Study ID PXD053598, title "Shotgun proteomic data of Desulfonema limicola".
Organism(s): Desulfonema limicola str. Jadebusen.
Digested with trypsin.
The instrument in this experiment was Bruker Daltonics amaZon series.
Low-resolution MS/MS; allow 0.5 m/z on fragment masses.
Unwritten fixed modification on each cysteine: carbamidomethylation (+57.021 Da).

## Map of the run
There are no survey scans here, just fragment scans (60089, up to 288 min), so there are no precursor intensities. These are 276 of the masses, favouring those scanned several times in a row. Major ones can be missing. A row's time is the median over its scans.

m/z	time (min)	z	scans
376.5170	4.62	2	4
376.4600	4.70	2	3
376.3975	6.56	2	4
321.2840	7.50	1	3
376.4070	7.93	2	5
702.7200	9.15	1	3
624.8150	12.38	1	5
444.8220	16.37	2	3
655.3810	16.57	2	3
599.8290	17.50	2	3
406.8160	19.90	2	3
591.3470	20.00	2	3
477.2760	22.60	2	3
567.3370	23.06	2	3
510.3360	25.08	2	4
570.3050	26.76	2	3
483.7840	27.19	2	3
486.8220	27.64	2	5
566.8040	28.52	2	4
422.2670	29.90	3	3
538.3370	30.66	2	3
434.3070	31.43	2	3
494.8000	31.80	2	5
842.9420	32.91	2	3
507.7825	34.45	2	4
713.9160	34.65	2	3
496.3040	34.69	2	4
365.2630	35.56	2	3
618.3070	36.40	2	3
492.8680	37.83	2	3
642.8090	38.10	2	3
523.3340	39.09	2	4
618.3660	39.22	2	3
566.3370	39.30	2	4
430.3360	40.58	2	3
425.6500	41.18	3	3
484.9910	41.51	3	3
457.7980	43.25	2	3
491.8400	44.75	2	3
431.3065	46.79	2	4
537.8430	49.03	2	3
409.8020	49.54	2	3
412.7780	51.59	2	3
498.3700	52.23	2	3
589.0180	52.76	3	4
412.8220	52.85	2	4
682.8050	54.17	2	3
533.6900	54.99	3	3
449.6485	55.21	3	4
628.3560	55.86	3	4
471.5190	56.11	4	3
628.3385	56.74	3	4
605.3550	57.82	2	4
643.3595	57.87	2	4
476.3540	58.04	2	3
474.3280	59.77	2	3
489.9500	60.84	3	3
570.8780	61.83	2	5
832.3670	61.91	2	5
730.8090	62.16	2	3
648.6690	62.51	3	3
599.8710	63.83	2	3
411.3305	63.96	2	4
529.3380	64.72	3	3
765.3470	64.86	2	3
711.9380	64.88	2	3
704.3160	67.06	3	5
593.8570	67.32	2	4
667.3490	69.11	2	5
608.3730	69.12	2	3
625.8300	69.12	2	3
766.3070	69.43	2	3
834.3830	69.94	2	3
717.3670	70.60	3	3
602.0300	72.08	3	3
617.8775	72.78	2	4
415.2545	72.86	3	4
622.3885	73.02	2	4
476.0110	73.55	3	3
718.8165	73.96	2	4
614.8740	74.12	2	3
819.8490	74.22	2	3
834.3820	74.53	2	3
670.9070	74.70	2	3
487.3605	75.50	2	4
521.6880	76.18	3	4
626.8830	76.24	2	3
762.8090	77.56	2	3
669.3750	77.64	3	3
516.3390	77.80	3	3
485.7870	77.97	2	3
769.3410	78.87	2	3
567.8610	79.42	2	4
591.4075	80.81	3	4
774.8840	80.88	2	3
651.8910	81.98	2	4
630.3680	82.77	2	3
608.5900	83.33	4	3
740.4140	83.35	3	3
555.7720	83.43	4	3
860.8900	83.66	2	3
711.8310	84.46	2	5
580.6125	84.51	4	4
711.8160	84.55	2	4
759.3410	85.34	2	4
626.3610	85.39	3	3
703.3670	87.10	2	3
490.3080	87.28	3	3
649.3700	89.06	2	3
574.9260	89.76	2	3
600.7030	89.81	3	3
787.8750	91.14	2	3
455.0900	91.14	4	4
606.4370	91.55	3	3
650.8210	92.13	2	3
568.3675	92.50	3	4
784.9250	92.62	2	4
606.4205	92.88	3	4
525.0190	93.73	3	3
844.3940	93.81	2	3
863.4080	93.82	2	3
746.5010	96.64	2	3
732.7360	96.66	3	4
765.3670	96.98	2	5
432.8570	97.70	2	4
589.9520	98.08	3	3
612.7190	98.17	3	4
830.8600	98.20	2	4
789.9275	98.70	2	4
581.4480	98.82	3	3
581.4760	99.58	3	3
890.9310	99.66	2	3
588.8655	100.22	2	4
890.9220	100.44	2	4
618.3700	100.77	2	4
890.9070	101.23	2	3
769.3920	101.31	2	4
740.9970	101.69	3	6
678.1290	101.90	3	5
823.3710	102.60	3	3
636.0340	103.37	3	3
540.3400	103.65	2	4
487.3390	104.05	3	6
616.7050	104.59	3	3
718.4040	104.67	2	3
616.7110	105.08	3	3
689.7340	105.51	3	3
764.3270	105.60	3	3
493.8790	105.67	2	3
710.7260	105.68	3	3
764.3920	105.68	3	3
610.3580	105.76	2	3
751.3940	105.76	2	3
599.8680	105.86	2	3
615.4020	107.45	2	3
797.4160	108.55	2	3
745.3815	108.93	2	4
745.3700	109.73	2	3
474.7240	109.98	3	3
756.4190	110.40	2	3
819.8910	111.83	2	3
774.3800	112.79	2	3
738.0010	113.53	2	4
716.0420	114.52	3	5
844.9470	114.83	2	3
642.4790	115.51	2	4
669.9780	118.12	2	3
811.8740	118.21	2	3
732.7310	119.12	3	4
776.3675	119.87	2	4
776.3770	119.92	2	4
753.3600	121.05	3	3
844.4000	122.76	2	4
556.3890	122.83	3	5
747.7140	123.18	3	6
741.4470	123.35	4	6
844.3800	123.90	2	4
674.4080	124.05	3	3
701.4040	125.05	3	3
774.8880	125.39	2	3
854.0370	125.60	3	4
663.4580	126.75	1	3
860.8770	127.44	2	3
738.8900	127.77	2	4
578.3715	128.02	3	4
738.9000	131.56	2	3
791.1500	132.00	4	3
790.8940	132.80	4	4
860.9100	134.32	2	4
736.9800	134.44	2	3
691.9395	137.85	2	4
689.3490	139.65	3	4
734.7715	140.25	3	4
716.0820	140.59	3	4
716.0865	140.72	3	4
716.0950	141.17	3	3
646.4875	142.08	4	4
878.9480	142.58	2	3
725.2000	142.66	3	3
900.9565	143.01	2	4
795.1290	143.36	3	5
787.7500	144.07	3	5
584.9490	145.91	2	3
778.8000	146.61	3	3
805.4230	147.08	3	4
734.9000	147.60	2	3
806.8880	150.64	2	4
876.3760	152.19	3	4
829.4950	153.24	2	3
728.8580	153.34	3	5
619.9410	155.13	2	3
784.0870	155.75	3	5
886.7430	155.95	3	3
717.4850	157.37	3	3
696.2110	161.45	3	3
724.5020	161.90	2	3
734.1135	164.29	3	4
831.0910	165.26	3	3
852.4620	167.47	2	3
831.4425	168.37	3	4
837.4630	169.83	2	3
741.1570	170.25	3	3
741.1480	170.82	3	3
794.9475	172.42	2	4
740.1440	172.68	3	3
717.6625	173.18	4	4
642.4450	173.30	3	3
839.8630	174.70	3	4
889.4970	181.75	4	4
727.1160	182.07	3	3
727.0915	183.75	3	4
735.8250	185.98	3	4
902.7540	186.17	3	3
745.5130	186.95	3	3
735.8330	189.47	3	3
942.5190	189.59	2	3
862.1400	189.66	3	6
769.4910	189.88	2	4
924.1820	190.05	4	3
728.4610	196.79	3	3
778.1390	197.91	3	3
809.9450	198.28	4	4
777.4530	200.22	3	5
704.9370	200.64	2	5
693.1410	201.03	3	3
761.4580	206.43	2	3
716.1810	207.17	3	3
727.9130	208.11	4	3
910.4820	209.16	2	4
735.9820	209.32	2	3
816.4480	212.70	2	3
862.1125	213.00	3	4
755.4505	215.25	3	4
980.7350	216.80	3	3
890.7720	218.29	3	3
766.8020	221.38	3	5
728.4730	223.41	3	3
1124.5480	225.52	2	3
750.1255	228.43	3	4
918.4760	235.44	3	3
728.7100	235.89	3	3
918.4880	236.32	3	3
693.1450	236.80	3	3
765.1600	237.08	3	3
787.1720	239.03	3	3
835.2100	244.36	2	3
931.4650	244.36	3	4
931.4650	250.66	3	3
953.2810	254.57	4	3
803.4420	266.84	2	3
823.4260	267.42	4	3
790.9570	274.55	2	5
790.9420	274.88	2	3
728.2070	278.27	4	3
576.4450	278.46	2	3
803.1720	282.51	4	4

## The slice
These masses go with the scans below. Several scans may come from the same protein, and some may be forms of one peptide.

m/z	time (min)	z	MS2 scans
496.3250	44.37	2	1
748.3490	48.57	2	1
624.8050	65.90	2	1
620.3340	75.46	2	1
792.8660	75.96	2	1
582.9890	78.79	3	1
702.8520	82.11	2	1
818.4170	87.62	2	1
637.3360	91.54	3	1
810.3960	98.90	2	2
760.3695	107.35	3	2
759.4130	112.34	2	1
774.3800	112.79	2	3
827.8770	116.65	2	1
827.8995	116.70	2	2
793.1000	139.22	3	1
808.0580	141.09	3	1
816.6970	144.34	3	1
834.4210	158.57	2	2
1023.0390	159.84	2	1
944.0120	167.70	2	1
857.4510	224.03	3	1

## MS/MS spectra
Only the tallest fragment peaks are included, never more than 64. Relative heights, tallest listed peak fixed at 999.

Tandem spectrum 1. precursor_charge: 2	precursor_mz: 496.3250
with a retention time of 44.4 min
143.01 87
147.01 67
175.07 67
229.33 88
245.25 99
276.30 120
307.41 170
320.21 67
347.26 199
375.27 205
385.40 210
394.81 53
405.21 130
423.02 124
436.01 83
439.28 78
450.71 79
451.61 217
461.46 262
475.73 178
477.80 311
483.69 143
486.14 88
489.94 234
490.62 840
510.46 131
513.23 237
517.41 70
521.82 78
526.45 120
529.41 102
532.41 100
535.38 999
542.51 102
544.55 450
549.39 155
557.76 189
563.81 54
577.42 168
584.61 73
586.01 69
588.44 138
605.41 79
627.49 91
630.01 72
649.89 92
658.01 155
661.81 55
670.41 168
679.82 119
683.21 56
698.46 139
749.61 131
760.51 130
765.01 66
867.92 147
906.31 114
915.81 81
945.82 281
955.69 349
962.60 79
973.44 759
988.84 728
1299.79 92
Assignment: unassigned

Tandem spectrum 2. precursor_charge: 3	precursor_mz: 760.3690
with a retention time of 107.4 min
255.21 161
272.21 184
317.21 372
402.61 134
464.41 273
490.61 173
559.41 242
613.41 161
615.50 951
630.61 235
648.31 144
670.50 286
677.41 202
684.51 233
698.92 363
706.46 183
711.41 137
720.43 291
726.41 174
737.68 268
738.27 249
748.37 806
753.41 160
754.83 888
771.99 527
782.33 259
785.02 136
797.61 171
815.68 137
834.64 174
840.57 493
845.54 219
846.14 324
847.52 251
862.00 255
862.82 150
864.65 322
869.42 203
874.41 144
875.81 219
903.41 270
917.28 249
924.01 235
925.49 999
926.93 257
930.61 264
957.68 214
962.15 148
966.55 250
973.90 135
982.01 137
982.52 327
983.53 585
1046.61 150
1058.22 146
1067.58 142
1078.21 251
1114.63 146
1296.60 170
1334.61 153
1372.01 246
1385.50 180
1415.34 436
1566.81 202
Assignment: SDNLCFKPGFEGSGIYCVTK
Match probability: 0.99
Protein: NADH:flavin oxidoreductase (dnl_40820, A0A975GIA8)
Fragment annotation: 317.21 -> b3, 464.41 -> y8 2+, 648.31 -> b11 2+, 670.50 -> y5, 698.92 -> y13-H2O 2+, 711.41 -> b13-H2O 2+, 720.43 -> b13 2+ or b6-NH3, 754.83 -> p-H2O 3+, 771.99 -> y14 2+, 840.57 -> y7, 845.54 -> y15 2+, 847.52 -> b7-H2O, 925.49 -> y16 2+, 966.55 -> y9-H2O, 982.01 -> y17 2+, 1058.22 -> b19-H2O 2+

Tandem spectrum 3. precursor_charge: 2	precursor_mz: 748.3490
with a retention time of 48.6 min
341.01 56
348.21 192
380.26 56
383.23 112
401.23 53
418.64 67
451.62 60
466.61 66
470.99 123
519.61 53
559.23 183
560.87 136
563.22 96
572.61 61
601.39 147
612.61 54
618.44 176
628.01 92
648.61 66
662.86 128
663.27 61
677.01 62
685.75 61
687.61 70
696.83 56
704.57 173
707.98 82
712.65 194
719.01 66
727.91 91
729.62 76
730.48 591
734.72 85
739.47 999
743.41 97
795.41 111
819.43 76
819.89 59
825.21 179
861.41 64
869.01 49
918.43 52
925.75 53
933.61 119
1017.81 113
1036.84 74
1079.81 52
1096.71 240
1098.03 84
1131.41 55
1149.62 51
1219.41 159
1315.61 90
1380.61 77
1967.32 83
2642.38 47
Assignment: ANTIYNNSGTIGDR
Match probability: 0.98
Protein: Carboxypeptidase-like domain-containing protein (dnl_16250, A0A975B5X9)
Fragment annotation: 383.23 -> b4-NH3, 401.23 -> y8-H2O 2+, 563.22 -> b5, 601.39 -> y6-NH3, 618.44 -> y6, 687.61 -> y7-H2O, 739.47 -> p-H2O 2+, 819.43 -> y8, 861.41 -> b8-NH3, 918.43 -> b9-NH3, 933.61 -> y9, 1096.71 -> y10, 1149.62 -> b11

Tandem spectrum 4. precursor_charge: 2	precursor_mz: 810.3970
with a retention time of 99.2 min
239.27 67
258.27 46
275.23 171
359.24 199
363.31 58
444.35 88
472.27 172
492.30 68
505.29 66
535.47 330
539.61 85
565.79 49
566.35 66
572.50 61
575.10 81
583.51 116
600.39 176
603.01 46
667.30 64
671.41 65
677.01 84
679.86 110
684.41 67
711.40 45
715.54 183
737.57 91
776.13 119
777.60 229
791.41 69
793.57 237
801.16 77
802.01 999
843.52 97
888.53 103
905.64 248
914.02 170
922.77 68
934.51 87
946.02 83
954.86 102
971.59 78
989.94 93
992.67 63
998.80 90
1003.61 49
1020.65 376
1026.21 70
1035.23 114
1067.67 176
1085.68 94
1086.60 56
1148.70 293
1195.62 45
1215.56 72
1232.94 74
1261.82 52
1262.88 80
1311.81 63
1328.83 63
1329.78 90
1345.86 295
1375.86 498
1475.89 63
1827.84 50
Assignment: MLNLQDQNQFLQK
Match probability: 0.99
Protein: Phasin family protein (dnl_32750, A0A975B8S2)
Fragment annotation: 258.27 -> y2-NH3, 275.23 -> y2, 359.24 -> b3, 444.35 -> a4, 472.27 -> b4, 535.47 -> y4, 572.50 -> a5, 575.10 -> y9 2+, 583.51 -> b5-NH3, 600.39 -> b5, 715.54 -> b6, 777.60 -> y6, 843.52 -> b7, 888.53 -> y7-NH3, 905.64 -> y7, 1003.61 -> y8-NH3, 1020.65 -> y8, 1067.67 -> b9-H2O, 1085.68 -> b9, 1086.60 -> b9 isotope, 1148.70 -> y9, 1215.56 -> b10-NH3, 1261.82 -> y10, 1328.83 -> b11-NH3, 1345.86 -> b11, 1375.86 -> y11

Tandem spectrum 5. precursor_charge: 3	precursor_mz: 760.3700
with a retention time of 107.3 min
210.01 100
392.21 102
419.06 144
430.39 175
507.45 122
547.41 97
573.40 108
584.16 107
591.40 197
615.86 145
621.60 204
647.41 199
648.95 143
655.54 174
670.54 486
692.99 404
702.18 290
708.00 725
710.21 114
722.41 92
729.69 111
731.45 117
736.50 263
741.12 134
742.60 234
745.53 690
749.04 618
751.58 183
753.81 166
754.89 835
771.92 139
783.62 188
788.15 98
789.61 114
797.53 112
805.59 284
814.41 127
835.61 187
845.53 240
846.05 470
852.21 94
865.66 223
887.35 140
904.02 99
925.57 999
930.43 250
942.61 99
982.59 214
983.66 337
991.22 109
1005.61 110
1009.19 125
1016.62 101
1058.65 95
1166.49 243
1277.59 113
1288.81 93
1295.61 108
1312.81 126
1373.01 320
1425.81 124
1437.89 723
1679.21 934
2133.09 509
The same precursor as scan 2 and at about the same time. Recurring here: scan 2's y5, y14 2+, y15 2+ and y16 2+.
Assignment: SDNLCFKPGFEGSGIYCVTK
Match probability: 0.99
Protein: NADH:flavin oxidoreductase (dnl_40820, A0A975GIA8)
Fragment annotation: 430.39 -> b4, 507.45 -> y4, 573.40 -> b5-NH3, 584.16 -> b10 2+, 670.54 -> y5, 708.00 -> y13 2+, 749.04 -> b14 2+, 771.92 -> y14 2+, 783.62 -> y6, 805.59 -> b15 2+, 845.53 -> y15 2+, 865.66 -> b7, 887.35 -> b16 2+, 925.57 -> y16 2+, 1016.62 -> b18 2+, 1166.49 -> b10, 1295.61 -> b11, 2133.09 -> b19

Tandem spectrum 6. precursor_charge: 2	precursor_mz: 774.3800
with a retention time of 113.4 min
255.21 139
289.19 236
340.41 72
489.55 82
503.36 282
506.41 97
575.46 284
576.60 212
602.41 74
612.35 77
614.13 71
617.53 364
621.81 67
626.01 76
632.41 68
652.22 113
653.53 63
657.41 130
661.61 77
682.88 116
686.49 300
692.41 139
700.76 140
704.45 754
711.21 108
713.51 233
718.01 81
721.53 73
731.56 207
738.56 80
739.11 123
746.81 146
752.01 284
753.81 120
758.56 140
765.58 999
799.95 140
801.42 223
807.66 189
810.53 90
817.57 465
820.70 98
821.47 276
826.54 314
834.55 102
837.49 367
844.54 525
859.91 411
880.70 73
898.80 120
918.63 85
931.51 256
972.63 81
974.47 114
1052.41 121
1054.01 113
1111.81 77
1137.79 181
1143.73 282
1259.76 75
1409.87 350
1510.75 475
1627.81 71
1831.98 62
Assignment: ELMEEVISNVDNR
Match probability: 0.99
Protein: Type IV secretion system protein, VipA-like (dnl_35290, A0A975B981)
Fragment annotation: 289.19 -> y2, 503.36 -> b4 or y4, 617.53 -> y5, 632.41 -> b5, 653.53 -> y11 2+, 704.45 -> y6, 713.51 -> b6-H2O, 731.56 -> b6, 765.58 -> p-H2O 2+, 817.57 -> y7, 826.54 -> b7-H2O, 844.54 -> b7, 931.51 -> b8, 1259.76 -> b11

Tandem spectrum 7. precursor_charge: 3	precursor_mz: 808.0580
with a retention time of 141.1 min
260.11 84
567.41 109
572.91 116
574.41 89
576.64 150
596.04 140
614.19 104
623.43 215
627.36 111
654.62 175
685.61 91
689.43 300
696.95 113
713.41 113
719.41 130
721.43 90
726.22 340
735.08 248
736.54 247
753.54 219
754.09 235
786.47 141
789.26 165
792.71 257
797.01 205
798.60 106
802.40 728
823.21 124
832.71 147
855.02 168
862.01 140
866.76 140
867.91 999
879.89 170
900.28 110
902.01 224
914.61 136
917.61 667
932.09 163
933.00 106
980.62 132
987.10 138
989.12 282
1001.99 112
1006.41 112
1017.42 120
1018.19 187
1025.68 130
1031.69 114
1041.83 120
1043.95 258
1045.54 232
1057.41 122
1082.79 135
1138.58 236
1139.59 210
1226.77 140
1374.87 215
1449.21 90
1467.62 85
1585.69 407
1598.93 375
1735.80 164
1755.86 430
Assignment: SGHFGHCDVFTFIDIENGEIK
Match probability: 0.99
Protein: Dinitrogenase iron-molybdenum cofactor domain-containing protein (dnl_53030, A0A975GIU0)
Fragment annotation: 260.11 -> y2, 572.91 -> b10 2+, 623.43 -> b6 or b11 2+, 689.43 -> y6, 696.95 -> b12 2+, 713.41 -> y12 2+, 753.54 -> b13 2+, 917.61 -> y8, 932.09 -> b16 2+, 1017.42 -> b18 2+, 1138.58 -> b20 2+

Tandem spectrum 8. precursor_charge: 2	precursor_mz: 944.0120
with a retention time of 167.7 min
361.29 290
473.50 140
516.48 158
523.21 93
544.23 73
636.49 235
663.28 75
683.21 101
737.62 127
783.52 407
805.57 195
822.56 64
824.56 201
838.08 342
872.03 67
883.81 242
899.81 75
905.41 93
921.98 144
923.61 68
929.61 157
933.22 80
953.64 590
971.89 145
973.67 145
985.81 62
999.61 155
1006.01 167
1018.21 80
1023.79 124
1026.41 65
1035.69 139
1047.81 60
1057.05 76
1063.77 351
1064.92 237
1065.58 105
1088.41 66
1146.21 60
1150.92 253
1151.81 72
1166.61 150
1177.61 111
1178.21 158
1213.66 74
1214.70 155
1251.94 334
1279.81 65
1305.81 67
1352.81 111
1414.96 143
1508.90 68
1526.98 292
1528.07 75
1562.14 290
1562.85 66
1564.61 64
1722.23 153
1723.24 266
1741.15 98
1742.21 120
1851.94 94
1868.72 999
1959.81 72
Assignment: VLLFYTSEPYSLITIK
Match probability: 0.99
Protein: C4-TRAP dicarboxylate transporter periplasmatic binding protein (dctP2, A0A975GGC3)
Fragment annotation: 361.29 -> y3, 473.50 -> b4, 636.49 -> b5, 737.62 -> b6, 824.56 -> b7, 838.08 -> y14 2+, 953.64 -> b8, 1063.77 -> y9, 1064.92 -> y9 isotope, 1150.92 -> y10, 1151.81 -> y10 isotope, 1213.66 -> b10, 1251.94 -> y11, 1414.96 -> y12, 1508.90 -> b13-H2O, 1526.98 -> b13, 1528.07 -> b13 isotope, 1562.14 -> y13, 1741.15 -> b15, 1742.21 -> b15 isotope

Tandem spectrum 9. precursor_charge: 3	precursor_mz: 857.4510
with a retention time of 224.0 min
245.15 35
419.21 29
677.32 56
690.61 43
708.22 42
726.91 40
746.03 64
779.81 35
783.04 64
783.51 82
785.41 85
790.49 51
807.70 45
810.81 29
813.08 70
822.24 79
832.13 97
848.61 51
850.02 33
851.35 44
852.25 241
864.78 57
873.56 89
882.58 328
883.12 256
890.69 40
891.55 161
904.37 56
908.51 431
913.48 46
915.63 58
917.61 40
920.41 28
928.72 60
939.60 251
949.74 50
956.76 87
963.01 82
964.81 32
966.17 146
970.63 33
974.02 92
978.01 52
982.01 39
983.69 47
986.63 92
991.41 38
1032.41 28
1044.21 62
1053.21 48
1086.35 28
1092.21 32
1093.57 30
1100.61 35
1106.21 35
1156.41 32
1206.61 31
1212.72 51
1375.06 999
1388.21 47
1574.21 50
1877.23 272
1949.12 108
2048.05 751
Assignment: GDNLYMLTPIVPETWFASFAGLK
Match probability: 0.90
Protein: AMP binding domains-containing protein (dnl_54330, A0A975GIX6)
Fragment annotation: 726.91 -> y13 2+, 783.51 -> y14 2+, 790.49 -> b7-NH3, 807.70 -> b7, 832.13 -> y15 2+, 873.56 -> y16-H2O 2+, 882.58 -> y16 2+, 891.55 -> b8-NH3, 908.51 -> b8, 966.17 -> b17-H2O 2+, 1086.35 -> y19 2+, 1092.21 -> b19 2+, 1100.61 -> b10-H2O, 1156.41 -> b21 2+, 1212.72 -> b22 2+, 1877.23 -> y17, 1949.12 -> b17

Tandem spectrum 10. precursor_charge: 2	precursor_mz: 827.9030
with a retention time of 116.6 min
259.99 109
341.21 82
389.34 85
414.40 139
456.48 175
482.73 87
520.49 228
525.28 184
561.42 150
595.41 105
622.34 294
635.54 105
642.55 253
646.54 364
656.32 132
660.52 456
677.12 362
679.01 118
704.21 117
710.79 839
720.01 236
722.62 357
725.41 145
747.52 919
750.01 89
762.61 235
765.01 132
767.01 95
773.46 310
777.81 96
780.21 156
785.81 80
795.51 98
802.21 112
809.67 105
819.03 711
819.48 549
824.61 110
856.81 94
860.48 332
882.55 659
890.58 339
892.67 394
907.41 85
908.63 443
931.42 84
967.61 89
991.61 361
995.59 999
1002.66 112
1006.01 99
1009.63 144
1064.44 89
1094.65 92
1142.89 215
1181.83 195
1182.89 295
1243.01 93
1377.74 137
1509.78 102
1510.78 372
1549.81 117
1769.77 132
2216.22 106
Assignment: TDSGLSVICSDMELK
Match probability: 0.99
Protein: FAD-dependent pyridine nucleotide-disulfide oxidoreductase (dnl_15590, A0A975GFH3)
Fragment annotation: 389.34 -> y3, 456.48 -> b5-H2O, 520.49 -> y4, 561.42 -> b6, 635.54 -> y5, 642.55 -> b7-H2O, 660.52 -> b7, 720.01 -> y13 2+, 722.62 -> y6, 773.46 -> b8, 777.81 -> y14 2+, 819.03 -> p-H2O 2+, 882.55 -> y7, 995.59 -> y8, 1002.66 -> b10-H2O, 1094.65 -> y9, 1181.83 -> y10, 1377.74 -> b13-H2O

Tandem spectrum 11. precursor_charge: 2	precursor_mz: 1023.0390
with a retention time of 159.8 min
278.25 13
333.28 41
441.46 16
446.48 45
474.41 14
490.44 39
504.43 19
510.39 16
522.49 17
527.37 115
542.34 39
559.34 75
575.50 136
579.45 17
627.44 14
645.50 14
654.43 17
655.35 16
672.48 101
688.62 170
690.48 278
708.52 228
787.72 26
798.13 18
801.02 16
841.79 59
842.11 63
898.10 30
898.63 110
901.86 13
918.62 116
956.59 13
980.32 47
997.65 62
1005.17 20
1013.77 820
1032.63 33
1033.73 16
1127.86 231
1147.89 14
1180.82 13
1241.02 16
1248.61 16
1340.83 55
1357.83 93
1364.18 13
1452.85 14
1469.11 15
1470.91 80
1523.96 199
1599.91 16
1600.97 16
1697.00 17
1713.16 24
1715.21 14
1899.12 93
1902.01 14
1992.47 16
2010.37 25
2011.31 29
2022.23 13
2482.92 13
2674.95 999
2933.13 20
Assignment: YSLSAGEPLNPEVIELWK
Match probability: 0.99
Protein: AMP binding domains-containing protein (dnl_54330, A0A975GIX6)
Fragment annotation: 333.28 -> y2, 446.48 -> y3, 504.43 -> b5-H2O, 575.50 -> y4, 579.45 -> b6, 688.62 -> y5, 690.48 -> b7-H2O, 708.52 -> b7, 787.72 -> y6, 841.79 -> y15 2+, 898.10 -> y16 2+, 918.62 -> b9, 1013.77 -> y8, 1032.63 -> b10, 1033.73 -> b10 isotope, 1127.86 -> y9, 1340.83 -> b13-NH3, 1357.83 -> b13, 1452.85 -> b14-H2O, 1470.91 -> b14, 1523.96 -> y13, 1599.91 -> b15, 1600.97 -> b15 isotope, 1713.16 -> b16, 1899.12 -> b17

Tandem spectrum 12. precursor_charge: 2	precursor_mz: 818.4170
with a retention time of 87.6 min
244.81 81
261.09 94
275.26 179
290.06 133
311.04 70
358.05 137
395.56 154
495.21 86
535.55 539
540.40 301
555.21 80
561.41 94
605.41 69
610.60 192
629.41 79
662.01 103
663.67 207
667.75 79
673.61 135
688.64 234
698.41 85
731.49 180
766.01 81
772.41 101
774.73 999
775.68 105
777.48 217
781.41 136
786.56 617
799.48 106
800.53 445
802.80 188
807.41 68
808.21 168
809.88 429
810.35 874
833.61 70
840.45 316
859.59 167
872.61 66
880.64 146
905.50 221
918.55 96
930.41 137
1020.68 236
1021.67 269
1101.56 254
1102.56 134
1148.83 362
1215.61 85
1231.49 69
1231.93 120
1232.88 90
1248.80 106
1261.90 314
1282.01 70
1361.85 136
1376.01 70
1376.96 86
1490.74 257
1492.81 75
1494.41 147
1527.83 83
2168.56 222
Relative to scan 4, the neutral mass is about 16.04 Da heavier. The peaks in common include that scan's y2, y4, y6, y7, y8, y9, y10 and y11. Shifted by that mass: that scan's b6 to 731.49, b7 to 859.59, b9 to 1101.56, b11 to 1361.85.
Assignment: M(ox)LNLQDQNQFLQK
Match probability: 0.99
Protein: Phasin family protein (dnl_32750, A0A975B8S2)
Fragment annotation: 261.09 -> b2, 275.26 -> y2, 535.55 -> y4, 663.67 -> y5, 688.64 -> y11 2+, 731.49 -> b6, 777.48 -> y6, 809.88 -> p-H2O 2+, 859.59 -> b7, 905.50 -> y7, 1020.68 -> y8, 1101.56 -> b9, 1102.56 -> b9 isotope, 1148.83 -> y9, 1231.49 -> b10-NH3, 1248.80 -> b10, 1261.90 -> y10, 1361.85 -> b11, 1376.01 -> y11

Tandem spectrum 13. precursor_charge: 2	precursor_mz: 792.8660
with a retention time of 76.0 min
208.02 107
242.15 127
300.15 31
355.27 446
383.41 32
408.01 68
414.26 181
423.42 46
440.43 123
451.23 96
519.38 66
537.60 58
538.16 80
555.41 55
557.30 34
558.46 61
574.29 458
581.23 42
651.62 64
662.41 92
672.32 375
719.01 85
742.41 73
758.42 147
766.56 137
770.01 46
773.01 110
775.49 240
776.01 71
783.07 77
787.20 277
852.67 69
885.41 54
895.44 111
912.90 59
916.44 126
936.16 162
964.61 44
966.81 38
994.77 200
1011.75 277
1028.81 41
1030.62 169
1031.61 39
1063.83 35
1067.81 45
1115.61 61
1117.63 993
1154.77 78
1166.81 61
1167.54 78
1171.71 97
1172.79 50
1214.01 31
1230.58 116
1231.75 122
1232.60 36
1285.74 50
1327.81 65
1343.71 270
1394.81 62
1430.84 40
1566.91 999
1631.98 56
Assignment: LQLISNDQVCGGGSH
Match probability: 0.99
Protein: Dinitrogenase iron-molybdenum cofactor domain-containing protein (dnl_53030, A0A975GIU0)
Fragment annotation: 242.15 -> b2, 300.15 -> y3, 355.27 -> b3, 414.26 -> y5, 440.43 -> a4, 451.23 -> b4-NH3, 555.41 -> b5, 557.30 -> y6-NH3, 574.29 -> y6, 672.32 -> y13 2+, 766.56 -> b7-H2O, 895.44 -> b8-NH3, 916.44 -> y9, 1011.75 -> b9, 1030.62 -> y10, 1031.61 -> y10 isotope, 1117.63 -> y11, 1154.77 -> b10-NH3, 1171.71 -> b10, 1172.79 -> b10 isotope, 1230.58 -> y12, 1285.74 -> b12, 1343.71 -> y13

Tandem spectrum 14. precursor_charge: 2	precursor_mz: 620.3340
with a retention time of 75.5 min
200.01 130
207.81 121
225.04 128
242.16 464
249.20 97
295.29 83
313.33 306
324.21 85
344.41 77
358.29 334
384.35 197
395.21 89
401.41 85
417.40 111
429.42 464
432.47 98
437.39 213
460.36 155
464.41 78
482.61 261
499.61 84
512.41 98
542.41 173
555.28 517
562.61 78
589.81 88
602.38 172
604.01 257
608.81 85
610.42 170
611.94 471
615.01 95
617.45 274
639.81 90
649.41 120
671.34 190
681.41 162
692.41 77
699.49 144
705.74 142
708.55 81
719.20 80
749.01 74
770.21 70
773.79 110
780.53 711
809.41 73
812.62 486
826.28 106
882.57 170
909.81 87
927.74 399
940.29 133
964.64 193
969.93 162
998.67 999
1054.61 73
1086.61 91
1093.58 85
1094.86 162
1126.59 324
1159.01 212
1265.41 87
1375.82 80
Assignment: IQAFYGQTLAK
Match probability: 0.99
Protein: C4-TRAP dicarboxylate transporter periplasmatic binding protein (dctP2, A0A975GGC3)
Fragment annotation: 225.04 -> b2-NH3, 242.16 -> b2, 295.29 -> b3-H2O, 313.33 -> b3, 432.47 -> y4, 460.36 -> b4, 464.41 -> y8 2+, 542.41 -> y5-H2O, 617.45 -> y6, 780.53 -> y7, 927.74 -> y8, 998.67 -> y9, 1093.58 -> b10, 1126.59 -> y10

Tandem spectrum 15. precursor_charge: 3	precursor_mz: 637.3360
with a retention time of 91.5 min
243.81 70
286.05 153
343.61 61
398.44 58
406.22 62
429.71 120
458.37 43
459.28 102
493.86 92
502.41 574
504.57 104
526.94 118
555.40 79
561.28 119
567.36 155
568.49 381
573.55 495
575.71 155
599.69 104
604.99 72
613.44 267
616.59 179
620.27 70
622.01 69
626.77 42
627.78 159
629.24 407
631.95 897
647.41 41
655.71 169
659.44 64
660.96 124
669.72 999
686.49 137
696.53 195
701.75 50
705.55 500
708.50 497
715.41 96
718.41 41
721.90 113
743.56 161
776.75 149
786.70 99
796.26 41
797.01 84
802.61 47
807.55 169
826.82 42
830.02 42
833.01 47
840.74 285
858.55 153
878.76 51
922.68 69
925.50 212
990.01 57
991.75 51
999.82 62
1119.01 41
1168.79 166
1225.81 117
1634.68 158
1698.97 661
Assignment: VLQEYYEKNGIAPMVR
Match probability: 0.85
Could also be: another sequence or form (0.15)
Protein: Dissimilatory sulfite reductase, gamma subunit (dsrC, A0A975GEI4)
Fragment annotation: 429.71 -> y8 2+, 502.41 -> y4, 555.40 -> y5-H2O, 573.55 -> y5, 669.72 -> b11 2+, 686.49 -> y6, 743.56 -> y7, 776.75 -> y13-H2O 2+, 796.26 -> b6, 925.50 -> b7

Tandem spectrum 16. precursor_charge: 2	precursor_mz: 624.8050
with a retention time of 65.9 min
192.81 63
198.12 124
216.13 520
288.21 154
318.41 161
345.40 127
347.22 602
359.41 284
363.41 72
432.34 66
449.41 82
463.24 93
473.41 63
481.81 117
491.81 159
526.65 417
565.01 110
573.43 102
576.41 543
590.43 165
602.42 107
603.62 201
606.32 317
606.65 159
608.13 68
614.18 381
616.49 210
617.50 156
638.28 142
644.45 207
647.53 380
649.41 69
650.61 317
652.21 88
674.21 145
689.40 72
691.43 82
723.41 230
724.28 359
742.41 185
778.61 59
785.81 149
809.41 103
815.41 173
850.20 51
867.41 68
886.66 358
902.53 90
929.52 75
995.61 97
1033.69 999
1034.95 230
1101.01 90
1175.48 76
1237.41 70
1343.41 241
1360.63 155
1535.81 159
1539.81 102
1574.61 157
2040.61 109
Assignment: SKFYFNDLSK
Match probability: 0.99
Protein: Sulfite reductase, dissimilatory-type, subunit delta (dsrD, A0A975GFV2)
Fragment annotation: 198.12 -> b2-H2O, 216.13 -> b2, 345.40 -> b3-H2O, 347.22 -> y3, 363.41 -> b3, 526.65 -> b4, 576.41 -> y5, 723.41 -> y6, 886.66 -> y7, 902.53 -> b7, 1033.69 -> y8

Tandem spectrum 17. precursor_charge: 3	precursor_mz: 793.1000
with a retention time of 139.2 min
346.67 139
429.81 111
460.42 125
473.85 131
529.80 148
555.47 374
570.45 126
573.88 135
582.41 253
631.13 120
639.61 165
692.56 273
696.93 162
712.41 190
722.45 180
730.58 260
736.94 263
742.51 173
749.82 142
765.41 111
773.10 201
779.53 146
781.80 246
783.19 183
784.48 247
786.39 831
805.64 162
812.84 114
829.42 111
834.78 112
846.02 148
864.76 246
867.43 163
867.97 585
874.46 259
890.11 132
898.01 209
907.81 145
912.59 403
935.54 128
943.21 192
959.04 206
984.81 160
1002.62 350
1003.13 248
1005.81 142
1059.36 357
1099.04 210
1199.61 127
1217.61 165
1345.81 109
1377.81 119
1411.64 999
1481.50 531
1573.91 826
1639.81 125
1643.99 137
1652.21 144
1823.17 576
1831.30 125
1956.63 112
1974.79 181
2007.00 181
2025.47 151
Assignment: IFISSGEHDMVENIIHPVLAR
Match probability: 0.95
Protein: 3-methylmercaptopropionyl-CoA dehydrogenase (acdA3, A0A975BA48)
Fragment annotation: 555.47 -> y5, 631.13 -> y11 2+, 692.56 -> y6, 730.58 -> b13 2+, 805.64 -> y7, 834.78 -> b15-H2O 2+, 959.04 -> y17 2+, 1002.62 -> y18 2+, 1059.36 -> y19 2+, 1345.81 -> b12, 1643.99 -> y14, 1823.17 -> b16

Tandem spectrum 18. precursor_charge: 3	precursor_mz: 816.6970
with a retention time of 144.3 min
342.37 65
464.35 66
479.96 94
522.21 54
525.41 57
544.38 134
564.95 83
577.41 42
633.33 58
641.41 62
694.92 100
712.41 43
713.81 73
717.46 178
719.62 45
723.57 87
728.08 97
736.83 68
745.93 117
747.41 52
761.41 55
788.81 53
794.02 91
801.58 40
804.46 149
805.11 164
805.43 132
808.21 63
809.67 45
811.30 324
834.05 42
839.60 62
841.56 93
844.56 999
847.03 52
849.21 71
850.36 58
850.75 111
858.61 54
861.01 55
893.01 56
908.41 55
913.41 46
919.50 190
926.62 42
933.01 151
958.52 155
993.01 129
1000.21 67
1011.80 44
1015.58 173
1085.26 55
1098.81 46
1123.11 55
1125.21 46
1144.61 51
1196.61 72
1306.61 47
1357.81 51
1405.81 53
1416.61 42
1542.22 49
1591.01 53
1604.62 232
Assignment: DFYGQTESTCMIGNPPWMEGK
Match probability: 0.99
Protein: AMP binding domains-containing protein (dnl_54330, A0A975GIX6)
Fragment annotation: 464.35 -> y4, 479.96 -> y8 2+, 564.95 -> y10 2+, 633.33 -> y5-NH3, 712.41 -> b6, 717.46 -> b12 2+, 745.93 -> b13 2+, 747.41 -> y6, 794.02 -> b14-H2O 2+, 804.46 -> y14 2+, 841.56 -> b7, 844.56 -> y7, 919.50 -> y16 2+, 958.52 -> y8, 993.01 -> b17 2+, 1015.58 -> y9, 1123.11 -> b19 2+, 1416.61 -> b12-NH3, 1604.62 -> b14

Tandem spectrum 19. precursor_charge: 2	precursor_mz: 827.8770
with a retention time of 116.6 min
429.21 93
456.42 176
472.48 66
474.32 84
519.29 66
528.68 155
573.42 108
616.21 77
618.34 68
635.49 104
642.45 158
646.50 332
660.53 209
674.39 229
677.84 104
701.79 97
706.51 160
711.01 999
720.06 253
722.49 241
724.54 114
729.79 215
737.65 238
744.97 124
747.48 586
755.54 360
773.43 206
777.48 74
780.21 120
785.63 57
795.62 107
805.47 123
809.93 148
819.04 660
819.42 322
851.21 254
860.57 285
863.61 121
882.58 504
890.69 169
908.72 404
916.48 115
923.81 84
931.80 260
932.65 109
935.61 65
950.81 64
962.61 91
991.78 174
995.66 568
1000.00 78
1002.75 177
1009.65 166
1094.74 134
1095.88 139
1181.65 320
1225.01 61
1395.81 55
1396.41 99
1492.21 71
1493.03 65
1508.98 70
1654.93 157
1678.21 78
The same precursor as scan 10 and at about the same time. Recurring here: that scan's y5, y6, y7, y8, y9, y10, y13 2+ and y14 2+.
Assignment: TDSGLSVICSDMELK
Match probability: 0.99
Protein: FAD-dependent pyridine nucleotide-disulfide oxidoreductase (dnl_15590, A0A975GFH3)
Fragment annotation: 456.42 -> b5-H2O, 474.32 -> b5, 618.34 -> y5-NH3, 635.49 -> y5, 642.45 -> b7-H2O, 660.53 -> b7, 711.01 -> y13-H2O 2+, 720.06 -> y13 2+, 722.49 -> y6, 755.54 -> b8-H2O, 773.43 -> b8, 777.48 -> y14 2+, 819.04 -> p-H2O 2+, 882.58 -> y7, 995.66 -> y8, 1002.75 -> b10-H2O, 1094.74 -> y9, 1181.65 -> y10, 1395.81 -> b13, 1508.98 -> b14

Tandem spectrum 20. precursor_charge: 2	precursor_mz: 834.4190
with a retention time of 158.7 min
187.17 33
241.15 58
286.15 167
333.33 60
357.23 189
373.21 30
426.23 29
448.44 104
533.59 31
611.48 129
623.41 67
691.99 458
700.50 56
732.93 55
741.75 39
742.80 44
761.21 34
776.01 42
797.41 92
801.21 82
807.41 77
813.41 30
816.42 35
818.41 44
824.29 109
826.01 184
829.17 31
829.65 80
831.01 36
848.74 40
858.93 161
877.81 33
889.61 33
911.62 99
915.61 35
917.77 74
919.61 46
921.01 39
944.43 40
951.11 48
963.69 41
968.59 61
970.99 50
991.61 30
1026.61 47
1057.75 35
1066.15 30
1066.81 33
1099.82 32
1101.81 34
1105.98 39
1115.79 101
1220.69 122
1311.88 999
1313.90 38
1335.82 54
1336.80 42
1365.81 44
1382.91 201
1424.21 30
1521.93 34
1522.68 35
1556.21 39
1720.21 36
Assignment: DAVAPVFEDLYDSVK
Match probability: 0.99
Protein: Ketol-acid reductoisomerase (ilvC, A0A975BA43)
Fragment annotation: 187.17 -> b2, 286.15 -> b3, 333.33 -> y3, 357.23 -> b4, 448.44 -> y4, 611.48 -> y5, 691.99 -> y12 2+, 700.50 -> b7, 741.75 -> y13 2+, 829.65 -> b8, 944.43 -> b9, 968.59 -> y8, 1057.75 -> b10, 1115.79 -> y9, 1220.69 -> b11, 1311.88 -> y11, 1335.82 -> b12, 1336.80 -> b12 isotope, 1365.81 -> y12-NH3, 1382.91 -> y12, 1521.93 -> b14

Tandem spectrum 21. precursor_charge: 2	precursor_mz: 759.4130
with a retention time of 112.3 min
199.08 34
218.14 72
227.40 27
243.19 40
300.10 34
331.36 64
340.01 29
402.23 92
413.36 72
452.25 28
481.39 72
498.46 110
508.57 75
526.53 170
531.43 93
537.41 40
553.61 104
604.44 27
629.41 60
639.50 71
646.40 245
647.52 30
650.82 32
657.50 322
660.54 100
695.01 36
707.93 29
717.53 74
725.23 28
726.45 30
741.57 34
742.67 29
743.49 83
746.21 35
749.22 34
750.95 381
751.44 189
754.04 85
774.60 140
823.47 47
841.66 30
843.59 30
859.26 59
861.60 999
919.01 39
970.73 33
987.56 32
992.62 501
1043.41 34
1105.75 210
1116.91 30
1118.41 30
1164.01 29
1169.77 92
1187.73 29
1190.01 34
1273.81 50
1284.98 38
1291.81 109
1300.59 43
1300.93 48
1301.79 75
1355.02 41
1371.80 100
Assignment: LLGELMSNEEALAK
Match probability: 0.99
Protein: Type IV secretion system protein, VipA-like (dnl_35290, A0A975B981)
Fragment annotation: 218.14 -> y2, 227.40 -> b2, 331.36 -> y3, 402.23 -> y4, 413.36 -> b4, 498.46 -> a5, 508.57 -> b5-H2O, 526.53 -> b5, 531.43 -> y5, 553.61 -> y10 2+, 639.50 -> b6-H2O, 646.40 -> y12 2+, 657.50 -> b6, 660.54 -> y6, 726.45 -> b7-H2O, 774.60 -> y7, 841.66 -> b8-NH3, 843.59 -> y8-H2O, 861.60 -> y8, 970.73 -> b9-NH3, 987.56 -> b9, 992.62 -> y9, 1105.75 -> y10, 1169.77 -> b11-H2O, 1187.73 -> b11, 1273.81 -> y12-H2O, 1291.81 -> y12, 1300.93 -> b12, 1371.80 -> b13

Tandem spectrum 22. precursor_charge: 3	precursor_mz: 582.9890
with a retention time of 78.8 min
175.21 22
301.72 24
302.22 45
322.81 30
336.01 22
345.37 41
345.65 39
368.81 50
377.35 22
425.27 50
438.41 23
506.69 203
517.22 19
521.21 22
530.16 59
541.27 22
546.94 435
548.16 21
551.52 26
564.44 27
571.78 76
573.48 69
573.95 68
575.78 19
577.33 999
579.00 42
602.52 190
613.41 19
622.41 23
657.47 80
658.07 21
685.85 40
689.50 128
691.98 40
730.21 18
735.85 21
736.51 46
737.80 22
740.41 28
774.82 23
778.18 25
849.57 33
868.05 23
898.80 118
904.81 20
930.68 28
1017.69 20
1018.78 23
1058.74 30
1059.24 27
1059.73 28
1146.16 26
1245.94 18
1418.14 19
Assignment: ALKPVIIYCSPAGTTR
Match probability: 0.99
Protein: 4Fe-4S ferredoxin iron-sulfur binding domain-containing protein (dnl_44770, A0A975BB84)
Fragment annotation: 175.21 -> y1, 345.37 -> y7 2+, 377.35 -> y3, 425.27 -> y8 2+, 506.69 -> y9 2+, 530.16 -> b9 2+, 564.44 -> b10-H2O 2+, 573.48 -> b10 2+, 577.33 -> p-H2O 3+, 602.52 -> y6, 657.47 -> b12 2+, 689.50 -> y7, 736.51 -> b14 2+, 778.18 -> b15-H2O 2+, 849.57 -> y8, 898.80 -> b8, 1058.74 -> b9

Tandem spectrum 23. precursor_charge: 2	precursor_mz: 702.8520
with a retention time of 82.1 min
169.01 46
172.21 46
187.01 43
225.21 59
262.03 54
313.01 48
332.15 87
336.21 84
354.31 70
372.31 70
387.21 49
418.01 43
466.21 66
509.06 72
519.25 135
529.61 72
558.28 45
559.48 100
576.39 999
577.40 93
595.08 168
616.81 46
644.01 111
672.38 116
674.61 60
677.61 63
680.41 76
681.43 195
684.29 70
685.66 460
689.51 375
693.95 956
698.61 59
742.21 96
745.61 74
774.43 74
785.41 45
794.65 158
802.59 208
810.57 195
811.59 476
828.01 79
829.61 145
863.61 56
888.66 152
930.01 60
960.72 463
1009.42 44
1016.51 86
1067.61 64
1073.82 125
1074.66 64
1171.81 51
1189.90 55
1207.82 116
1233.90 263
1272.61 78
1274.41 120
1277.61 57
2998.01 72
Assignment: GNCIGTLLGEENK
Match probability: 0.99
Protein: 3-methylmercaptopropionyl-CoA dehydrogenase (acdA3, A0A975BA48)
Fragment annotation: 172.21 -> b2, 332.15 -> b3, 336.21 -> y6-H2O 2+, 372.31 -> y3-H2O, 519.25 -> y4, 558.28 -> y5-H2O, 559.48 -> y5-NH3, 576.39 -> y5, 577.40 -> y5 isotope, 672.38 -> y6-NH3, 674.61 -> y12 2+, 689.51 -> y6, 693.95 -> p-H2O 2+, 698.61 -> b7-H2O, 785.41 -> y7-NH3, 802.59 -> y7, 811.59 -> b8-H2O, 829.61 -> b8, 960.72 -> y9, 1073.82 -> y10, 1074.66 -> y10 isotope, 1233.90 -> y11

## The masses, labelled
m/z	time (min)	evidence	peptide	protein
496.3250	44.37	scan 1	unlabelled	-
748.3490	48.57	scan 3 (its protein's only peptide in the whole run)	ANTIYNNSGTIGDR	Carboxypeptidase-like domain-containing protein (A0A975B5X9) (rests on one peptide)
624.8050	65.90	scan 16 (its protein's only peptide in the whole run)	SKFYFNDLSK	dsrD (rests on one peptide)
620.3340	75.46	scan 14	IQAFYGQTLAK	dctP2
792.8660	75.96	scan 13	LQLISNDQVCGGGSH	Dinitrogenase iron-molybdenum cofactor domain-containing protein (A0A975GIU0)
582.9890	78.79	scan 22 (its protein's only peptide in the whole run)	ALKPVIIYCSPAGTTR	4Fe-4S ferredoxin iron-sulfur binding domain-containing protein (A0A975BB84) (rests on one peptide)
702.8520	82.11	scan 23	GNCIGTLLGEENK	acdA3
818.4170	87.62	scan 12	M(ox)LNLQDQNQFLQK	Phasin family protein (A0A975B8S2)
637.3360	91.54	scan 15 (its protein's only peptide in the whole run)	VLQEYYEKNGIAPMVR	dsrC (rests on one peptide)
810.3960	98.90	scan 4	MLNLQDQNQFLQK	Phasin family protein (A0A975B8S2)
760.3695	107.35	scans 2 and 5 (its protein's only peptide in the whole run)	SDNLCFKPGFEGSGIYCVTK	NADH:flavin oxidoreductase (A0A975GIA8) (rests on one peptide)
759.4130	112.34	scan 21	LLGELMSNEEALAK	Type IV secretion system protein, VipA-like (A0A975B981)
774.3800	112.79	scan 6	ELMEEVISNVDNR	Type IV secretion system protein, VipA-like (A0A975B981)
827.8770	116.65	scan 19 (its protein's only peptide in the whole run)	TDSGLSVICSDMELK	FAD-dependent pyridine nucleotide-disulfide oxidoreductase (A0A975GFH3) (rests on one peptide)
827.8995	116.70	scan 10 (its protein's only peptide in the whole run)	TDSGLSVICSDMELK	FAD-dependent pyridine nucleotide-disulfide oxidoreductase (A0A975GFH3) (rests on one peptide)
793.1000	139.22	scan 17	IFISSGEHDMVENIIHPVLAR	acdA3
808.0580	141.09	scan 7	SGHFGHCDVFTFIDIENGEIK	Dinitrogenase iron-molybdenum cofactor domain-containing protein (A0A975GIU0)
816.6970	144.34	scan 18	DFYGQTESTCMIGNPPWMEGK	AMP binding domains-containing protein (A0A975GIX6)
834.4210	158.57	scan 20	DAVAPVFEDLYDSVK	ilvC
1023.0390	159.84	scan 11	YSLSAGEPLNPEVIELWK	AMP binding domains-containing protein (A0A975GIX6)
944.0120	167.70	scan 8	VLLFYTSEPYSLITIK	dctP2
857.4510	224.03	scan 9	GDNLYMLTPIVPETWFASFAGLK	AMP binding domains-containing protein (A0A975GIX6)

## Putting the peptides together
- Scans 6 and 21: 2 peptides of Type IV secretion system protein, VipA-like (dnl_35290, A0A975B981). These scans cover residues 123-135 and 141-154 of its 171 residues.
- Scans 7 and 13: 2 peptides of Dinitrogenase iron-molybdenum cofactor domain-containing protein (dnl_53030, A0A975GIU0). These scans cover residues 21-41 and 112-126 of its 126 residues.
- Scans 8 and 14: 2 peptides of C4-TRAP dicarboxylate transporter periplasmatic binding protein (dctP2, A0A975GGC3). These scans cover residues 63-73 and 142-157 of its 343 residues.
- Scans 9, 11 and 18: 3 peptides of AMP binding domains-containing protein (dnl_54330, A0A975GIX6). These scans cover residues 100-122, 325-342 and 351-371 of its 585 residues.
- Scans 17 and 23: 2 peptides of 3-methylmercaptopropionyl-CoA dehydrogenase (acdA3, A0A975BA48). These scans cover residues 195-215 and 273-285 of its 603 residues.